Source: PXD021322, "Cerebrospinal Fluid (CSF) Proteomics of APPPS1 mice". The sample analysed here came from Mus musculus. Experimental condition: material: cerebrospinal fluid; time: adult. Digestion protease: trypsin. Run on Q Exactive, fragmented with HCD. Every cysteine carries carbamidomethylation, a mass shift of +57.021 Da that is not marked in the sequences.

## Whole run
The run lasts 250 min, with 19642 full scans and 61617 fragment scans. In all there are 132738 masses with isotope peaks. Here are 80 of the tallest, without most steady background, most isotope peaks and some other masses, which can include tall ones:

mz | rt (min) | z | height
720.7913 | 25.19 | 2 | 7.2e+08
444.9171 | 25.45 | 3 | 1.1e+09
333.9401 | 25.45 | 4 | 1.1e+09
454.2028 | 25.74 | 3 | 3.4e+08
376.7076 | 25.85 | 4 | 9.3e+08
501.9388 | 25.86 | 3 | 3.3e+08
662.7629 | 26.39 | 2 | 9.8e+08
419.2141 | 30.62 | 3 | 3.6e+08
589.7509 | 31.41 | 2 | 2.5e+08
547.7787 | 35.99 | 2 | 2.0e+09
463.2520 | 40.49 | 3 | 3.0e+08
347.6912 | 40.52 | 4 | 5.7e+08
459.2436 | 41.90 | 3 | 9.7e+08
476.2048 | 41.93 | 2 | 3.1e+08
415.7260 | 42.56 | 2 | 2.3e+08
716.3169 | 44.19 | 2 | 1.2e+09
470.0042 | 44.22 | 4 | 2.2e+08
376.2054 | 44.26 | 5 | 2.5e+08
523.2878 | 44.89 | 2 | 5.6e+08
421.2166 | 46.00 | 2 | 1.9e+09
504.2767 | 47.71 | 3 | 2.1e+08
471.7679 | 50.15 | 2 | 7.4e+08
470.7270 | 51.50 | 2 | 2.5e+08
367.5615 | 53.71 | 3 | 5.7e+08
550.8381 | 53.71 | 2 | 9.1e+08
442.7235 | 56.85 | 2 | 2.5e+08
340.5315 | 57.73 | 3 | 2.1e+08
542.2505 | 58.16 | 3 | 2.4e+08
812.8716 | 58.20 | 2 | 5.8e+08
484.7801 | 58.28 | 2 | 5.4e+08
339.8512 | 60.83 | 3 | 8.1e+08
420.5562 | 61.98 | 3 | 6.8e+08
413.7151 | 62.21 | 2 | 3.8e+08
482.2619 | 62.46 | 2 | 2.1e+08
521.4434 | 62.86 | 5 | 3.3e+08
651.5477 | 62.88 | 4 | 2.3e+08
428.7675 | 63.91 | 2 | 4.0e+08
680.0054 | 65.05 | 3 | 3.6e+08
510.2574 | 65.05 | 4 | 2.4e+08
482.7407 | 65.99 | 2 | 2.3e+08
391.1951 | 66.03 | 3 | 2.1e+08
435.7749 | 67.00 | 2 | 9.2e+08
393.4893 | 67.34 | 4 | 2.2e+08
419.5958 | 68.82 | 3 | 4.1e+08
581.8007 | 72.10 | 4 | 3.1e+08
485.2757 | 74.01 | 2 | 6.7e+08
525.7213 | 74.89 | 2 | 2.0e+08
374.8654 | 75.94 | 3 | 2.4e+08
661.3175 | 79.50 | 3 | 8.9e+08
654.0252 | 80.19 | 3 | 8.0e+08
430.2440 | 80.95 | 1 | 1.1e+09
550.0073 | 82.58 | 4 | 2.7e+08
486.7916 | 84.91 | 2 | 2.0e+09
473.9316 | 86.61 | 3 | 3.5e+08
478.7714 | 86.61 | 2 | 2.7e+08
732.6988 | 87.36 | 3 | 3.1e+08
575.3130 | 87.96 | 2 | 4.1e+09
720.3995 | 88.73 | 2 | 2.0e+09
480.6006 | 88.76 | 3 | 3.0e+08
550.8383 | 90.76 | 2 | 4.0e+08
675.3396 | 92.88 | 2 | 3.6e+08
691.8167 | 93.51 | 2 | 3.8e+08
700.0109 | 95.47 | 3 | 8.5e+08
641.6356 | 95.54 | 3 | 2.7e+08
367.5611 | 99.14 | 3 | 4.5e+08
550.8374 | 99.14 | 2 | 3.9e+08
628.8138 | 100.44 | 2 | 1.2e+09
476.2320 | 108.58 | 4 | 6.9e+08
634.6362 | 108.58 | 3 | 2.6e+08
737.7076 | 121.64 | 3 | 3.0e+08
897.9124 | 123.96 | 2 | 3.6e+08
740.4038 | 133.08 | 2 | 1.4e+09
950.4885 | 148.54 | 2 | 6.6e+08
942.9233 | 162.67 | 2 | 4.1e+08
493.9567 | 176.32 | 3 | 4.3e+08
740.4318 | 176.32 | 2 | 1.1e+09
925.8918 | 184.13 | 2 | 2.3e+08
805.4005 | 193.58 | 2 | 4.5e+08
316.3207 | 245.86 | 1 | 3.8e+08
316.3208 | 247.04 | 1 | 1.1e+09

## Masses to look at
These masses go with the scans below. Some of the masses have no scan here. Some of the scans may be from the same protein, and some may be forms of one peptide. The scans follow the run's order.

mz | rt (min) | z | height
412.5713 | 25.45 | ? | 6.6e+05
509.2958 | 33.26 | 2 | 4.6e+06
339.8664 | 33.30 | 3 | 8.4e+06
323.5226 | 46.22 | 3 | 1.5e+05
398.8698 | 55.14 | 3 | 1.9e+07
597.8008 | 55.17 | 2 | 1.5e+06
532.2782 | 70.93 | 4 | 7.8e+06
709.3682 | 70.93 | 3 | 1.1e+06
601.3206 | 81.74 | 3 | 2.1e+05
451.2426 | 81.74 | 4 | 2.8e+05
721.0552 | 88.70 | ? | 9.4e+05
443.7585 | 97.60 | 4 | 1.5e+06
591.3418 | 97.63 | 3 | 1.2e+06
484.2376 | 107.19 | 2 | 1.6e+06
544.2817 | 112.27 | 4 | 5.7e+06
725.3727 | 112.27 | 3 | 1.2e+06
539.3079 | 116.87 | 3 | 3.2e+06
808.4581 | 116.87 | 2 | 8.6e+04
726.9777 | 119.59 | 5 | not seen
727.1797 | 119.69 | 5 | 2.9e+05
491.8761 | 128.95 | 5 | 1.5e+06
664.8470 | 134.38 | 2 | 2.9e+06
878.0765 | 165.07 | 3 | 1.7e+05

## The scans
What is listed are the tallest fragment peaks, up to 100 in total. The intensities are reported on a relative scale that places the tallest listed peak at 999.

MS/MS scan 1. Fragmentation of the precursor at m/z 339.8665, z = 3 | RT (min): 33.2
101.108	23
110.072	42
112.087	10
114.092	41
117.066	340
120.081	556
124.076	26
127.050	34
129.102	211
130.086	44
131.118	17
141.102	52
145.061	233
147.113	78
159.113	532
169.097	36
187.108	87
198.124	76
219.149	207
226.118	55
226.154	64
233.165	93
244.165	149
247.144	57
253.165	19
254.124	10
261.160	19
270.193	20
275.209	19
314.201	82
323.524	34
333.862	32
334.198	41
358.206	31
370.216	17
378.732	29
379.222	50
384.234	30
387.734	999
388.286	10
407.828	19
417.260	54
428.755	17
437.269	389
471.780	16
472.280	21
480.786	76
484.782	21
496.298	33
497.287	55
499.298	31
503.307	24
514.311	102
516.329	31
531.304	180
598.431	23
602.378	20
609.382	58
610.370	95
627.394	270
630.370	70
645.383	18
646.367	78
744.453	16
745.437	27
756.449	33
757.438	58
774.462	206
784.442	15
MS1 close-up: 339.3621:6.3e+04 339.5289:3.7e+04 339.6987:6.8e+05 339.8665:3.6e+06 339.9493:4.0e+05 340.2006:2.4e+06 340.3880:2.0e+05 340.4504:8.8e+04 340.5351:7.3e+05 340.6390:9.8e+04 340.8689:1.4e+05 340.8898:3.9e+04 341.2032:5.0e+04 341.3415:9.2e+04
Interpretation: GSVFLRNPK, 99%
Peak identities: [(101.108, "imm K"), (112.087, "imm R-NH3"), (117.066, "a2"), (120.081, "imm F"), (127.050, "b2-H2O"), (129.102, "y1-H2O"), (130.086, "y1-NH3"), (145.061, "b2"), (147.113, "y1"), (159.113, "int. SV-CO"), (169.097, "int. SV-H2O"), (187.108, "int. SV"), (219.149, "int. VF-CO"), (226.118, "b3-H2O"), (226.154, "y2-H2O"), (233.165, "int. FL-CO"), (244.165, "y2"), (247.144, "int. VF"), (261.160, "int. FL"), (270.193, "int. LR"), (314.201, "y5^2"), (333.862, "precursor-H2O^3"), (358.206, "y3"), (379.222, "y6-NH3^2"), (384.234, "int. LRN"), (387.734, "y6^2"), (417.260, "int. FLR"), (428.755, "y7-NH3^2"), (437.269, "y7^2"), (471.780, "y8-H2O^2"), (480.786, "y8^2"), (496.298, "y4-H2O"), (497.287, "y4-NH3"), (514.311, "y4"), (516.329, "int. VFLR"), (531.304, "int. FLRN"), (610.370, "y5-NH3"), (627.394, "y5"), (757.438, "y6-NH3"), (774.462, "y6")]

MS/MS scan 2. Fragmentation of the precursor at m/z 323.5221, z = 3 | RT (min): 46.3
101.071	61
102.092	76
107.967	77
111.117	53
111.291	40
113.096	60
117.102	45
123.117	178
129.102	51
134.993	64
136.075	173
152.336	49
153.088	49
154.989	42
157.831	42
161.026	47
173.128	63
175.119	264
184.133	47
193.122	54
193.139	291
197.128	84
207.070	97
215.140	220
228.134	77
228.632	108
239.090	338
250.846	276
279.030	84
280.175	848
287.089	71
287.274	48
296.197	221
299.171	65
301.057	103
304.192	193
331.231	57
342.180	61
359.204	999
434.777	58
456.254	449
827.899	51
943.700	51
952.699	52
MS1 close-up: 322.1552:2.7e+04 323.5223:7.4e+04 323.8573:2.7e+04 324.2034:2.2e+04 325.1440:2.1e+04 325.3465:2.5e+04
Interpretation: LTVQAPPSR, 95%
Peak identities: [(101.071, "imm Q"), (175.119, "y1"), (197.128, "b2-H2O"), (215.140, "b2"), (228.632, "y4^2"), (296.197, "b3-H2O"), (299.171, "int. VQA"), (342.180, "y3-NH3"), (359.204, "y3"), (456.254, "y4")]

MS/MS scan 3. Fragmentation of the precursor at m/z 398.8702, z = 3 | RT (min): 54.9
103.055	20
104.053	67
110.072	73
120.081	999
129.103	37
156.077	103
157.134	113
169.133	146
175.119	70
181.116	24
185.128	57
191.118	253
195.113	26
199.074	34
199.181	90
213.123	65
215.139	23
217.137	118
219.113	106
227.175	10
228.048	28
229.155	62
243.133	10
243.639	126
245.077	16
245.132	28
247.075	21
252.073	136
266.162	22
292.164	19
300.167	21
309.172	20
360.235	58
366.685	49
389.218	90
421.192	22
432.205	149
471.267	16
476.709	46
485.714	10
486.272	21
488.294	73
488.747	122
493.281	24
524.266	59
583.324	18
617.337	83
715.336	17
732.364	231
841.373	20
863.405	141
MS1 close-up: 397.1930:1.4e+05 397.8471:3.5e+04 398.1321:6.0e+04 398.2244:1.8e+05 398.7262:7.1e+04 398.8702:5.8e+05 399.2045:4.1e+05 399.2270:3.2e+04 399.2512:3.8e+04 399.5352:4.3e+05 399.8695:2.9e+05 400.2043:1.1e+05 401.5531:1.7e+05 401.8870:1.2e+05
Interpretation: FALMDEQGKR, 99%
Peak identities: [(104.053, "imm M"), (120.081, "imm F"), (157.134, "int. AL-CO"), (175.119, "y1"), (185.128, "int. AL"), (191.118, "a2"), (217.137, "int. LM-CO"), (219.113, "b2"), (245.077, "int. DE"), (245.132, "int. LM"), (247.075, "int. MD"), (300.167, "y5-H2O^2"), (309.172, "y5^2"), (360.235, "y3"), (366.685, "y6^2"), (432.205, "y7^2"), (471.267, "y4-NH3"), (488.294, "y4"), (488.747, "y8^2"), (524.266, "y9^2"), (617.337, "y5"), (715.336, "y6-NH3"), (732.364, "y6"), (863.405, "y7")]

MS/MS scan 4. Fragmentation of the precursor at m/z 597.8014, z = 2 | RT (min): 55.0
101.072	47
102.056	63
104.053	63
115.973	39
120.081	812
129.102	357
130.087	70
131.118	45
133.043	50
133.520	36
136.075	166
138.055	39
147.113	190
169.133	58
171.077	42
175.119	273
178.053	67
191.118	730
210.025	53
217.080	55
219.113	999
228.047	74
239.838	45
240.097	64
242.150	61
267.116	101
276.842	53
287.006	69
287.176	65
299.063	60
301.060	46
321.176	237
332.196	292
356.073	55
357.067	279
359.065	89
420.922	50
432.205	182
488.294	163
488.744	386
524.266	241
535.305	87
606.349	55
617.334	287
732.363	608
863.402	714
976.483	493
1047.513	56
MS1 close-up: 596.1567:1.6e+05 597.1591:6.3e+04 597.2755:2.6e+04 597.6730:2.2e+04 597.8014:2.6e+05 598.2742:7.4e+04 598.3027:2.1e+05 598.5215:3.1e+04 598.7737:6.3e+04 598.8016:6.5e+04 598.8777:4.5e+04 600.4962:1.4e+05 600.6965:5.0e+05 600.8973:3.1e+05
Same neutral mass as scan 3, at another charge and at about the same time. The peaks in common include scan 3's y1, y4, y5, y6, y7, y7^2, y8^2 and y9^2.
Interpretation: FALMDEQGKR, 99%
Peak identities: [(101.072, "imm Q"), (102.056, "imm E"), (104.053, "imm M"), (120.081, "imm F"), (175.119, "y1"), (191.118, "a2"), (219.113, "b2"), (332.196, "b3"), (432.205, "y7^2"), (488.294, "y4"), (488.744, "y8^2"), (524.266, "y9^2"), (617.334, "y5"), (732.363, "y6"), (863.402, "y7"), (976.483, "y8"), (1047.513, "y9")]

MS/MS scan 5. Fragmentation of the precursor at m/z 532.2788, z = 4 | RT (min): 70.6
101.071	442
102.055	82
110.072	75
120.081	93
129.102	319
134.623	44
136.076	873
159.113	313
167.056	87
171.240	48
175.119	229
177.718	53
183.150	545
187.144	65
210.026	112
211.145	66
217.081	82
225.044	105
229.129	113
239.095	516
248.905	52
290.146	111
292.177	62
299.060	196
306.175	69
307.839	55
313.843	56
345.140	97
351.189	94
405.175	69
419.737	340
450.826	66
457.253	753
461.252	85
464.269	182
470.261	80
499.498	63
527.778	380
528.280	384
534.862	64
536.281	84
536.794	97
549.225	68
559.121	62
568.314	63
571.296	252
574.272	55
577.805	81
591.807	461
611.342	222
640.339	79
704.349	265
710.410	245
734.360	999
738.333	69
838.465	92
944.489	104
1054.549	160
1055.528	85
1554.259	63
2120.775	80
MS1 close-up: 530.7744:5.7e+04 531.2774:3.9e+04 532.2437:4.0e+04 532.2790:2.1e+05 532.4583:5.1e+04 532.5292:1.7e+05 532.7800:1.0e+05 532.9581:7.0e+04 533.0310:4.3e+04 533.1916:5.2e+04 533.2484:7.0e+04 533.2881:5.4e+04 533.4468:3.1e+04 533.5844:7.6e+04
Interpretation: RGHIFVQTDQPIYNPGQR, 99%
Peak identities: [(101.071, "imm Q"), (110.072, "imm H"), (120.081, "imm F"), (136.076, "imm Y"), (175.119, "y1"), (183.150, "int. PI-CO"), (211.145, "int. PI"), (217.081, "int. TD"), (229.129, "y4^2"), (306.175, "b5^2"), (313.843, "b8^3"), (345.140, "int. QTD"), (351.189, "b3"), (419.737, "b7^2"), (457.253, "y4"), (461.252, "b8-H2O^2"), (464.269, "b4"), (470.261, "b8^2"), (527.778, "b9^2"), (528.280, "b9^2 13C"), (571.296, "y5"), (591.807, "b10^2"), (611.342, "b5"), (640.339, "b11^2"), (710.410, "b6"), (734.360, "y6"), (838.465, "b7"), (944.489, "y8"), (1054.549, "b9"), (1055.528, "y9-NH3")]

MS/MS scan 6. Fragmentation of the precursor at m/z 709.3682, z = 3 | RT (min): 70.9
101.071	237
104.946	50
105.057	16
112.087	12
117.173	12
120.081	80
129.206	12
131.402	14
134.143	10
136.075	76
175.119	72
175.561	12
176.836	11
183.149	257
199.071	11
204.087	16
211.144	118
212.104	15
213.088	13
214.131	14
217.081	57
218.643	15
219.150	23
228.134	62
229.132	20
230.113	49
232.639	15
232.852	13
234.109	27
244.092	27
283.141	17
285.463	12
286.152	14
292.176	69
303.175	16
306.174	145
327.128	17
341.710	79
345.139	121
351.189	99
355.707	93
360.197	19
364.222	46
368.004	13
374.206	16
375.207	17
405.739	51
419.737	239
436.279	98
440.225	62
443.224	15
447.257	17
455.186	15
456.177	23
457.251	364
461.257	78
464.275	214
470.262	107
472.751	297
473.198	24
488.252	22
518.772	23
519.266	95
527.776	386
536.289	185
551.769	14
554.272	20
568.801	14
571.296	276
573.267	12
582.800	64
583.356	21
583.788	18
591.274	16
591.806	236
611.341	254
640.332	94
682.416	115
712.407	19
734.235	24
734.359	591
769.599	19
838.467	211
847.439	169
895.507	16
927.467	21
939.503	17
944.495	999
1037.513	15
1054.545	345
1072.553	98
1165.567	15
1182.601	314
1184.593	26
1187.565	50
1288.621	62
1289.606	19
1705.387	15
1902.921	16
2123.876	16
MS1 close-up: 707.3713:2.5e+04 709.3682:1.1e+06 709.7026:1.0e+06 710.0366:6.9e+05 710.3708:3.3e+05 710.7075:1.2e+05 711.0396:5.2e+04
The same neutral mass as scan 5, at another charge and at about the same time. Shared peaks include scan 5's b10^2, b11^2, y1, y4, y4^2, y5, y6 and y8.
Interpretation: RGHIFVQTDQPIYNPGQR, 99%
Peak identities: [(101.071, "imm Q"), (112.087, "imm R-NH3"), (120.081, "imm F"), (136.075, "imm Y"), (175.119, "y1"), (183.149, "int. PI-CO"), (199.071, "int. TD-H2O"), (211.144, "int. PI"), (212.104, "int. NP"), (214.131, "b2"), (217.081, "int. TD"), (228.134, "int. VQ"), (229.132, "y4^2"), (230.113, "int. QT"), (232.639, "b4^2"), (244.092, "int. DQ"), (283.141, "int. PGQ"), (286.152, "y5^2"), (303.175, "y2"), (306.174, "b5^2"), (327.128, "int. QTD-H2O"), (345.139, "int. QTD"), (351.189, "b3"), (355.707, "b6^2"), (360.197, "y3"), (374.206, "int. PIY"), (419.737, "b7^2"), (436.279, "a4"), (440.225, "y4-NH3"), (457.251, "y4"), (461.257, "b8-H2O^2"), (464.275, "b4"), (470.262, "b8^2"), (472.751, "y8^2"), (473.198, "int. QTDQ"), (488.252, "int. PIYN"), (518.772, "b9-H2O^2"), (519.266, "b9-NH3^2"), (527.776, "b9^2"), (554.272, "y5-NH3"), (571.296, "y5"), (582.800, "b10-H2O^2"), (591.806, "b10^2"), (611.341, "b5"), (640.332, "b11^2"), (734.359, "y6"), (838.467, "b7"), (847.439, "y7"), (927.467, "y8-NH3"), (944.495, "y8"), (1037.513, "b9-NH3"), (1054.545, "b9"), (1072.553, "y9"), (1165.567, "b10-NH3"), (1182.601, "b10"), (1288.621, "y11")]

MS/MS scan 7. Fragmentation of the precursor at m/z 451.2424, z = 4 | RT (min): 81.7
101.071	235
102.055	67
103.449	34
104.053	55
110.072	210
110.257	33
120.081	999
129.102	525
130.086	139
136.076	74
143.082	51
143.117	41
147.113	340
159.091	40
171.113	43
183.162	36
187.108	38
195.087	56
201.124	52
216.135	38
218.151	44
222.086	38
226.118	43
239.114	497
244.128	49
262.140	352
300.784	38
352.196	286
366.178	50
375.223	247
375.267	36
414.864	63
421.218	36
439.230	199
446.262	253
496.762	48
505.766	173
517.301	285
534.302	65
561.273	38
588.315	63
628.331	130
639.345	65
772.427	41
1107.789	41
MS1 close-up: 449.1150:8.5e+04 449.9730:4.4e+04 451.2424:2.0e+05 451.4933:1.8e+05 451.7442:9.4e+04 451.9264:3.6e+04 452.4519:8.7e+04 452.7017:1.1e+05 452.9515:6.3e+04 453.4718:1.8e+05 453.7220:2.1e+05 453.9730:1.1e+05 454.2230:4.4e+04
Interpretation: THISISKDQFQAALDK, 99%
Peak identities: [(101.071, "imm Q"), (110.072, "imm H"), (120.081, "imm F"), (129.102, "y1-H2O"), (130.086, "y1-NH3"), (143.082, "int. AA"), (147.113, "y1"), (201.124, "int. IS"), (216.135, "int. SK"), (239.114, "b2"), (244.128, "y2-H2O"), (262.140, "y2"), (352.196, "b3"), (375.223, "y3"), (421.218, "b4-H2O"), (439.230, "b4"), (446.262, "y4"), (496.762, "b9-H2O^2"), (505.766, "b9^2"), (517.301, "y5"), (534.302, "b5-H2O"), (628.331, "y6-NH3"), (639.345, "b6")]

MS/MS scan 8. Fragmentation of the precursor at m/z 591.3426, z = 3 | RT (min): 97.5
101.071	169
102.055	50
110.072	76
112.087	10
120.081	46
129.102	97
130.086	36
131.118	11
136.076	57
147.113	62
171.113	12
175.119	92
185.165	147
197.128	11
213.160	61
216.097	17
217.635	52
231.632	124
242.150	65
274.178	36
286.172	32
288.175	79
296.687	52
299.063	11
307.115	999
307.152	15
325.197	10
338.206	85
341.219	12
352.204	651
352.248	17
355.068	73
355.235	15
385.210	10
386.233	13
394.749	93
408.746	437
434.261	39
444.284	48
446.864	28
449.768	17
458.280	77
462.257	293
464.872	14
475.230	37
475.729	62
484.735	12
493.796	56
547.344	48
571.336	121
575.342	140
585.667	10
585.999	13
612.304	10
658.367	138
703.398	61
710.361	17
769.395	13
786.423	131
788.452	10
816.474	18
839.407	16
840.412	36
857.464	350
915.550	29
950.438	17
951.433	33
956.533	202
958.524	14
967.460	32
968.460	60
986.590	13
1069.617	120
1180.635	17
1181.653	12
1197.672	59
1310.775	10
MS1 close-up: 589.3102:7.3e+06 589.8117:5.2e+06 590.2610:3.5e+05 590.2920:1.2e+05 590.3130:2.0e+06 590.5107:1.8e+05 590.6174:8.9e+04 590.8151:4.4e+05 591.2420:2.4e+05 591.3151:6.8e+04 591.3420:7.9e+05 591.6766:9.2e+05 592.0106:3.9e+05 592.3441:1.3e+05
Interpretation: RAPHIQLVAQSPWLR, 99%
Peak identities: [(101.071, "imm Q"), (110.072, "imm H"), (112.087, "imm R-NH3"), (171.113, "int. VA"), (175.119, "y1"), (185.165, "int. LV-CO"), (213.160, "int. LV"), (216.097, "int. QS"), (231.632, "b4^2"), (242.150, "int. IQ"), (286.172, "y4^2"), (288.175, "b5^2"), (325.197, "b3"), (341.219, "int. QLV"), (352.204, "b6^2"), (355.235, "int. IQL"), (408.746, "b7^2"), (434.261, "a4"), (449.768, "b8-NH3^2"), (458.280, "b8^2"), (462.257, "b4"), (493.796, "b9^2"), (547.344, "a5"), (571.336, "y4"), (575.342, "b5"), (585.667, "precursor-NH3^3"), (585.999, "precursor-NH3^3 13C"), (658.367, "y5"), (703.398, "b6"), (769.395, "y6-NH3"), (786.423, "y6"), (816.474, "b7"), (857.464, "y7"), (915.550, "b8"), (956.533, "y8"), (986.590, "b9"), (1069.617, "y9"), (1180.635, "y10-NH3"), (1197.672, "y10")]

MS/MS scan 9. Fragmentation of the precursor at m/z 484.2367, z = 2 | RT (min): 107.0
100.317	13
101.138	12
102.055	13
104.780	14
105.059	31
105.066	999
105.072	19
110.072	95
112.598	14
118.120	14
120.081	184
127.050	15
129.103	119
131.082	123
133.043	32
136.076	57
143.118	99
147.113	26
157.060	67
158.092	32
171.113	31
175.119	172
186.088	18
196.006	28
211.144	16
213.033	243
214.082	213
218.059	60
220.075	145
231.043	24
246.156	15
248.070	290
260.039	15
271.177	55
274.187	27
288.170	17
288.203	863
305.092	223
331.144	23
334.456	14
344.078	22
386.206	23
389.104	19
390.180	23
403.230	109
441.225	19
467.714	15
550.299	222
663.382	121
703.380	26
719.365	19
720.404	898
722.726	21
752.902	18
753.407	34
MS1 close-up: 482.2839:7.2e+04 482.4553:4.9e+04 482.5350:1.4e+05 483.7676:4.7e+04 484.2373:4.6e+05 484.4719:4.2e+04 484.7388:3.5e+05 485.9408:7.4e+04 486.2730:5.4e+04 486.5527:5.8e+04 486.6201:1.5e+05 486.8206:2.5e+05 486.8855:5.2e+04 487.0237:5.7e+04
Interpretation: SCGLFDLR, 99%
Peak identities: [(120.081, "imm F"), (133.043, "imm C(cam)"), (143.118, "int. GL-CO"), (158.092, "y1-NH3"), (171.113, "int. GL"), (175.119, "y1"), (218.059, "int. CG"), (220.075, "a2"), (248.070, "b2"), (271.177, "y2-NH3"), (288.203, "y2"), (305.092, "b3"), (331.144, "int. CGL"), (386.206, "y3-NH3"), (403.230, "y3"), (550.299, "y4"), (663.382, "y5"), (703.380, "y6-NH3"), (720.404, "y6")]

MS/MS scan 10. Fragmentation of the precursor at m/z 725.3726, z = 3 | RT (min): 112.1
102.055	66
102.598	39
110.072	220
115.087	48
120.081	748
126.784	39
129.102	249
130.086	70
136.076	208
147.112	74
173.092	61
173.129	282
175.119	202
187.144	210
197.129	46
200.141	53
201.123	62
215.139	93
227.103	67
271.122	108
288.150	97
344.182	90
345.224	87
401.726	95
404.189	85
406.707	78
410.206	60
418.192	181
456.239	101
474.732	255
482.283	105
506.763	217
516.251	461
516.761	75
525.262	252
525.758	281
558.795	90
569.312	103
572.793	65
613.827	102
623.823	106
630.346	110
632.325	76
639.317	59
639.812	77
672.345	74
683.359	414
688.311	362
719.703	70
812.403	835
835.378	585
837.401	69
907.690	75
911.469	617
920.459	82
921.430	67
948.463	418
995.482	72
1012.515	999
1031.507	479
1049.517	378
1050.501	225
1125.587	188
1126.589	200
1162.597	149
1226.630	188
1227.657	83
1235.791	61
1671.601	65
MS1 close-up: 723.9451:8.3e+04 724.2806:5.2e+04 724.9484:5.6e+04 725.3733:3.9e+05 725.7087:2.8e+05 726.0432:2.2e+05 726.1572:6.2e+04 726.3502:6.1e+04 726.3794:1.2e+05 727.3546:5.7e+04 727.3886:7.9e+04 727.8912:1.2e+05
Interpretation: MRPSTDFLTITVENSHGLR, 99%
Peak identities: [(102.055, "imm E"), (110.072, "imm H"), (120.081, "imm F"), (173.129, "int. TV-CO"), (175.119, "y1"), (187.144, "int. LT-CO"), (197.129, "int. LT-H2O"), (201.123, "int. TV"), (215.139, "int. LT"), (271.122, "b2-NH3"), (288.150, "b2"), (345.224, "y3"), (406.707, "y7^2"), (418.192, "b7^2"), (456.239, "y8^2"), (474.732, "b8^2"), (482.283, "y4"), (506.763, "y9^2"), (516.251, "b9-H2O^2"), (525.262, "b9^2"), (525.758, "b9^2 13C"), (569.312, "y5"), (572.793, "b10-H2O^2"), (613.827, "y11^2"), (632.325, "b11^2"), (683.359, "y6"), (688.311, "b6"), (719.703, "precursor-NH3^3"), (812.403, "y7"), (835.378, "b7"), (911.469, "y8"), (948.463, "b8"), (995.482, "y9-NH3"), (1012.515, "y9"), (1031.507, "b9-H2O"), (1049.517, "b9"), (1125.587, "y10"), (1126.589, "y10 13C"), (1162.597, "b10")]

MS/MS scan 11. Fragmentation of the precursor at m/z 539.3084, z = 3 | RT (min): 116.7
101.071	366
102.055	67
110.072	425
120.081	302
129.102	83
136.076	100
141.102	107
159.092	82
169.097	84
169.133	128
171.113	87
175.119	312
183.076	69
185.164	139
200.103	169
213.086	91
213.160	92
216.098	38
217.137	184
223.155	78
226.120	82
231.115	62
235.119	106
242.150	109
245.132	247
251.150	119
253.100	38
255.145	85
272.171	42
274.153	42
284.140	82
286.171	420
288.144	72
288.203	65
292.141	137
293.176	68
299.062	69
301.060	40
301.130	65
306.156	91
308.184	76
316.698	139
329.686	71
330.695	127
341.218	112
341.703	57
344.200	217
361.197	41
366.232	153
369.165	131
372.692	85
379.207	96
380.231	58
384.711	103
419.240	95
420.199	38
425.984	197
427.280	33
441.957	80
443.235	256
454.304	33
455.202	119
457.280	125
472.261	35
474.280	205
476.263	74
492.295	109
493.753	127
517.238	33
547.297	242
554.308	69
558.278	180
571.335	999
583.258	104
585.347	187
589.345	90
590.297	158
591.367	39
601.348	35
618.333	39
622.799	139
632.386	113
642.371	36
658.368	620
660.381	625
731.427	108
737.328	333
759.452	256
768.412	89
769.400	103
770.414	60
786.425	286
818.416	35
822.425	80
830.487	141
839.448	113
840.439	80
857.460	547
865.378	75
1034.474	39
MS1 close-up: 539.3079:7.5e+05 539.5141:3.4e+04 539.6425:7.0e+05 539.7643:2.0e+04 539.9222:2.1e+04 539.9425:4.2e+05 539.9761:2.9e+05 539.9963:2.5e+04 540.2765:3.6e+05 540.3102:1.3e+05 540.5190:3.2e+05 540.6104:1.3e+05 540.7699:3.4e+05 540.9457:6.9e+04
Compared with scan 8, this peptide measures about 156.10 Da lighter. The peaks in common include that scan's y1, y4, y4^2, y5, y6 and y7. Moved by the same mass, divided by the ion's charge: that scan's b3 to 169.097 (b2 here), b4 to 306.156 (b3 here), b5 to 419.240 (b4 here), b6 to 547.297 (b5 here), b6^2 to 274.153 (b5^2 here).
Interpretation: APHIQLVAQSPWLR, 99%
Peak identities: [(101.071, "imm Q"), (110.072, "imm H"), (141.102, "a2"), (159.092, "imm W"), (169.097, "b2"), (171.113, "int. VA"), (175.119, "y1"), (185.164, "int. LV-CO"), (200.103, "int. AQ"), (213.160, "int. LV"), (216.098, "int. QS"), (223.155, "int. HI-CO"), (235.119, "int. PH"), (242.150, "int. IQ"), (251.150, "int. HI"), (274.153, "b5^2"), (284.140, "int. PW"), (286.171, "y4^2"), (288.144, "b3-H2O"), (288.203, "y2"), (306.156, "b3"), (329.686, "y5^2"), (330.695, "b6^2"), (341.218, "int. QLV"), (379.207, "int. HIQ"), (380.231, "b7^2"), (384.711, "y6-H2O^2"), (419.240, "b4"), (454.304, "int. IQLV"), (474.280, "y3"), (476.263, "int. PHIQ"), (492.295, "int. HIQL"), (547.297, "b5"), (554.308, "y4-NH3"), (571.335, "y4"), (589.345, "int. PHIQL"), (632.386, "a6"), (642.371, "b6-H2O"), (658.368, "y5"), (660.381, "b6"), (759.452, "b7"), (768.412, "y6-H2O"), (769.400, "y6-NH3"), (786.425, "y6"), (830.487, "b8"), (839.448, "y7-H2O"), (840.439, "y7-NH3"), (857.460, "y7")]

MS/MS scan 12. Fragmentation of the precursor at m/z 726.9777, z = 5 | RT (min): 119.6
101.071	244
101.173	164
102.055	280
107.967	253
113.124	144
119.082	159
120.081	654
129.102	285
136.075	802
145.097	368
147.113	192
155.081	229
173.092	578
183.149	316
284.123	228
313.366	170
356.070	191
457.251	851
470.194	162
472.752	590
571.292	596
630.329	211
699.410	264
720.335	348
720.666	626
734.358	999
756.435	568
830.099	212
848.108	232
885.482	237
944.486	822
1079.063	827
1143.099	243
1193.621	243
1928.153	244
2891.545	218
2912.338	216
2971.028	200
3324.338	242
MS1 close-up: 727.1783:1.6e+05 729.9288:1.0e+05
Interpretation: ATETQGVNLLFSSRRGHIFVQTDQPIYNPGQR at M+1, 55%
Peak identities: [(101.071, "imm Q"), (102.055, "imm E"), (120.081, "imm F"), (136.075, "imm Y"), (145.097, "a2"), (155.081, "b2-H2O"), (173.092, "b2"), (284.123, "b3-H2O"), (457.251, "y4"), (472.752, "y8^2"), (571.292, "y5"), (734.358, "y6"), (944.486, "y8")]

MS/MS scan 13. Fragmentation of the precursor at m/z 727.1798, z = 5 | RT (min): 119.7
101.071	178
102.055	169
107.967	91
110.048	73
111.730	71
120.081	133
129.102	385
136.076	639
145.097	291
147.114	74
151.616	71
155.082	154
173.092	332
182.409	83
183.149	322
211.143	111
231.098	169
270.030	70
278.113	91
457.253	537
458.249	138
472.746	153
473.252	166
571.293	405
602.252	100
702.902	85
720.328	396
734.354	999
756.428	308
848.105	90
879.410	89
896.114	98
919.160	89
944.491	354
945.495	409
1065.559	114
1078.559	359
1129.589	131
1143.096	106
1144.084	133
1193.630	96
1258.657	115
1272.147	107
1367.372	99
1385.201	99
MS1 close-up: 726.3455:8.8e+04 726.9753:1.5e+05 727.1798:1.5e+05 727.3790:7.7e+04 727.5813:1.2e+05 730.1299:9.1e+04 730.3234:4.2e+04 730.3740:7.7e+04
Interpretation: ATETQGVNLLFSSRRGHIFVQTDQPIYNPGQR at M+2, 55%
Peak identities: [(101.071, "imm Q"), (102.055, "imm E"), (120.081, "imm F"), (136.076, "imm Y"), (145.097, "a2"), (155.082, "b2-H2O"), (173.092, "b2"), (183.149, "int. PI-CO"), (211.143, "int. PI"), (231.098, "int. TE"), (278.113, "int. YN"), (457.253, "y4"), (472.746, "y8^2"), (473.252, "y8^2 13C"), (571.293, "y5"), (734.354, "y6"), (896.114, "b24^3"), (944.491, "y8"), (945.495, "y8 13C")]

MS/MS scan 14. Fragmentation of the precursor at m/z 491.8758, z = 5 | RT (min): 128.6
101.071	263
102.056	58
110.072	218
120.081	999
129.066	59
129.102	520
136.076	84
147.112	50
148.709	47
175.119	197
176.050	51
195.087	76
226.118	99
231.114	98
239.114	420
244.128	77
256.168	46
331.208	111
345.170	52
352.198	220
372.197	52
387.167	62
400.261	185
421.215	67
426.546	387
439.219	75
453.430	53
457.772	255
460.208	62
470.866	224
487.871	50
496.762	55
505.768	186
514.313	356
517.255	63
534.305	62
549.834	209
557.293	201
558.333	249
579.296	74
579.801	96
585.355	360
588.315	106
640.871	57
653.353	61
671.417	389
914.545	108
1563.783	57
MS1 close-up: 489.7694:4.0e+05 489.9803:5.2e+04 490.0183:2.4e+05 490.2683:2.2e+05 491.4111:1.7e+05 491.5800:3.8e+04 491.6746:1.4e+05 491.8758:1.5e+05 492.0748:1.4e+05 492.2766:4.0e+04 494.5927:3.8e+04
Interpretation: THISISKDQFQAALDKINIGVR at M+1, 99%
Peak identities: [(101.071, "imm Q"), (110.072, "imm H"), (120.081, "imm F"), (175.119, "y1"), (239.114, "b2"), (244.128, "int. KD"), (256.168, "int. AAL"), (331.208, "y3"), (352.198, "b3"), (400.261, "y7^2"), (421.215, "b4-H2O"), (457.772, "y8^2"), (496.762, "b9-H2O^2"), (505.768, "b9^2"), (514.313, "y9^2"), (534.305, "b5-H2O"), (549.834, "y10^2"), (558.333, "y5"), (579.296, "b10^2"), (579.801, "b10^2 13C"), (585.355, "y11^2"), (640.871, "y12-NH3^2"), (671.417, "y6"), (914.545, "y8")]

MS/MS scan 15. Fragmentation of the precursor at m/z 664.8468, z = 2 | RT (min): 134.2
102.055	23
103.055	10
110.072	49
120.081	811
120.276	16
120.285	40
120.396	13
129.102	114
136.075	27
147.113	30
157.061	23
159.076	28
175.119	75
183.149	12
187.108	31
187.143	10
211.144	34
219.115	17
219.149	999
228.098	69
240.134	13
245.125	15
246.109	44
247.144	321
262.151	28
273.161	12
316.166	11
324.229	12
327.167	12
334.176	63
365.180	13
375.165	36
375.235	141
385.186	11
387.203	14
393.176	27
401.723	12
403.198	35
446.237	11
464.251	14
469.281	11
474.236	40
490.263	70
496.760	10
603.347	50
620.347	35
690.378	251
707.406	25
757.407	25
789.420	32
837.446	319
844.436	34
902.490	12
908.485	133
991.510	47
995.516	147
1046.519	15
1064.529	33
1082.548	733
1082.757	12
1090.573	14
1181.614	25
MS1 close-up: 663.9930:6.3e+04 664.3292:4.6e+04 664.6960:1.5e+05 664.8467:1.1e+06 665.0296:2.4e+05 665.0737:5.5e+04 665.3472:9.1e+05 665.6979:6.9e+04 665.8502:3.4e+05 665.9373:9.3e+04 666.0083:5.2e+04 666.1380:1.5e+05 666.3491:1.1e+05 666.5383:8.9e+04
Interpretation: FVSSAFSLDLSR, 99%
Peak identities: [(120.081, "imm F"), (175.119, "y1"), (187.108, "int. VS"), (219.115, "int. AF"), (219.149, "a2"), (228.098, "int. SSA-H2O"), (245.125, "y2-NH3"), (246.109, "int. SSA"), (247.144, "b2"), (262.151, "y2"), (316.166, "b3-H2O"), (334.176, "b3"), (375.235, "y3"), (393.176, "int. SSAF"), (403.198, "b4-H2O"), (446.237, "y8-NH3^2"), (474.236, "b5-H2O"), (490.263, "y4"), (603.347, "y5"), (690.378, "y6"), (837.446, "y7"), (908.485, "y8"), (995.516, "y9"), (1064.529, "y10-H2O"), (1082.548, "y10"), (1181.614, "y11")]
Probably mixed in: TGEKYPLIVFSHGLGAFR, 3+, precursor 664.70. Ions: b2 159.076, y6 620.347, y7 757.407, y9 991.510, y10 1090.573

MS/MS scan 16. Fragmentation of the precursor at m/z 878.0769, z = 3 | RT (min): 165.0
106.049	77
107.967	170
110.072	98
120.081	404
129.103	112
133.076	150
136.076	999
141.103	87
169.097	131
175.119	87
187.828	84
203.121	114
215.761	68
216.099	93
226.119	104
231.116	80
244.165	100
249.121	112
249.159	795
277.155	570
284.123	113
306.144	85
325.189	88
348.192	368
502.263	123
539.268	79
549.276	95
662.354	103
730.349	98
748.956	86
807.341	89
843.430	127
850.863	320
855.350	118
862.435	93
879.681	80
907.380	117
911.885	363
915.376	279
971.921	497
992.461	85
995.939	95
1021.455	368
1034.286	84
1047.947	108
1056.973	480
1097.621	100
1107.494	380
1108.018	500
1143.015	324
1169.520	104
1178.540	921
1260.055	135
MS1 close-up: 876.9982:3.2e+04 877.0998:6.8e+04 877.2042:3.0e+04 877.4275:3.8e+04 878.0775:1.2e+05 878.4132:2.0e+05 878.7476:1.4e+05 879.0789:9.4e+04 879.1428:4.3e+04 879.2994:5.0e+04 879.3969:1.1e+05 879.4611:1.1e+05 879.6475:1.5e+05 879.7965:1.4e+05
Interpretation: LYAATAVIESPGGEMEEAELTSWR with a sodium ion in place of a proton (+21.982 Da); the site is not settled, 90%
Peak identities: [(136.076, "imm Y"), (175.119, "y1"), (249.159, "a2"), (277.155, "b2"), (306.144, "int. YAA"), (348.192, "b3"), (502.263, "b5-H2O"), (549.276, "y4"), (662.354, "y5"), (807.341, "y14^2"), (850.863, "y15^2"), (862.435, "y7"), (915.376, "y16^2"), (971.921, "y17^2"), (1021.455, "y18^2"), (1056.973, "y19^2"), (1107.494, "y20^2"), (1143.015, "y21^2"), (1169.520, "y22-H2O^2"), (1178.540, "y22^2"), (1260.055, "y23^2")]

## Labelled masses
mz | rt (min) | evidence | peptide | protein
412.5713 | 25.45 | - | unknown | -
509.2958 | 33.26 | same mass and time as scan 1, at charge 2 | GSVFLRNPK | C4b (or a close relative)
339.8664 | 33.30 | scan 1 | GSVFLRNPK | C4b (or a close relative)
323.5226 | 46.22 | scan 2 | LTVQAPPSR | C4b
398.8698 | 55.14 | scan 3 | FALMDEQGKR | C4b (or a close relative)
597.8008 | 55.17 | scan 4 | FALMDEQGKR | C4b (or a close relative)
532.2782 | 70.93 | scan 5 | RGHIFVQTDQPIYNPGQR | C4b (or a close relative)
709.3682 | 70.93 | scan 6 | RGHIFVQTDQPIYNPGQR | C4b (or a close relative)
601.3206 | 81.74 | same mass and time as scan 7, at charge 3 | THISISKDQFQAALDK | C4b (or a close relative)
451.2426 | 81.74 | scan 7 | THISISKDQFQAALDK | C4b (or a close relative)
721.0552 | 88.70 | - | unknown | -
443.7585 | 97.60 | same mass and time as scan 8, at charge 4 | RAPHIQLVAQSPWLR | C4b
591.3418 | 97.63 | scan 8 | RAPHIQLVAQSPWLR | C4b
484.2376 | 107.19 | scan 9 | SCGLFDLR | C4b (or a close relative)
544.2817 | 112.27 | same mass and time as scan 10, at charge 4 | MRPSTDFLTITVENSHGLR | C4b (or a close relative)
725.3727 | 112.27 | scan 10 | MRPSTDFLTITVENSHGLR | C4b (or a close relative)
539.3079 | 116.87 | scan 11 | APHIQLVAQSPWLR | C4b
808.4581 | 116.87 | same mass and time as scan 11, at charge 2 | APHIQLVAQSPWLR | C4b
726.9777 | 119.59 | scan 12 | ATETQGVNLLFSSRRGHIFVQTDQPIYNPGQR at M+1 (uncertain) | C4b, if the peptide is right
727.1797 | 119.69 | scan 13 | ATETQGVNLLFSSRRGHIFVQTDQPIYNPGQR at M+2 (uncertain) | C4b, if the peptide is right
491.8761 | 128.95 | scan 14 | THISISKDQFQAALDKINIGVR at M+1 | C4b (or a close relative)
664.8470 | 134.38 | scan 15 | FVSSAFSLDLSR | C4b (or a close relative)
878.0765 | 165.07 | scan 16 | LYAATAVIESPGGEMEEAELTSWR + a sodium ion in place of a proton (+21.982 Da) (site open) | C4b (or a close relative)

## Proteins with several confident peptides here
- Scans 1, 2, 3, 4, 5, 6, 7, 8, 9, 10, 11, 14, 15 and 16: 12 peptides of Complement C4-B (C4b, P01029). These scans cover residues 54-62, 94-116, 136-153, 165-183, 282-291, 308-329, 336-371 and 457-465 of its 1738 residues. 9 of the peptides could also come from a close relative. Scans 12 and 13 may belong here too.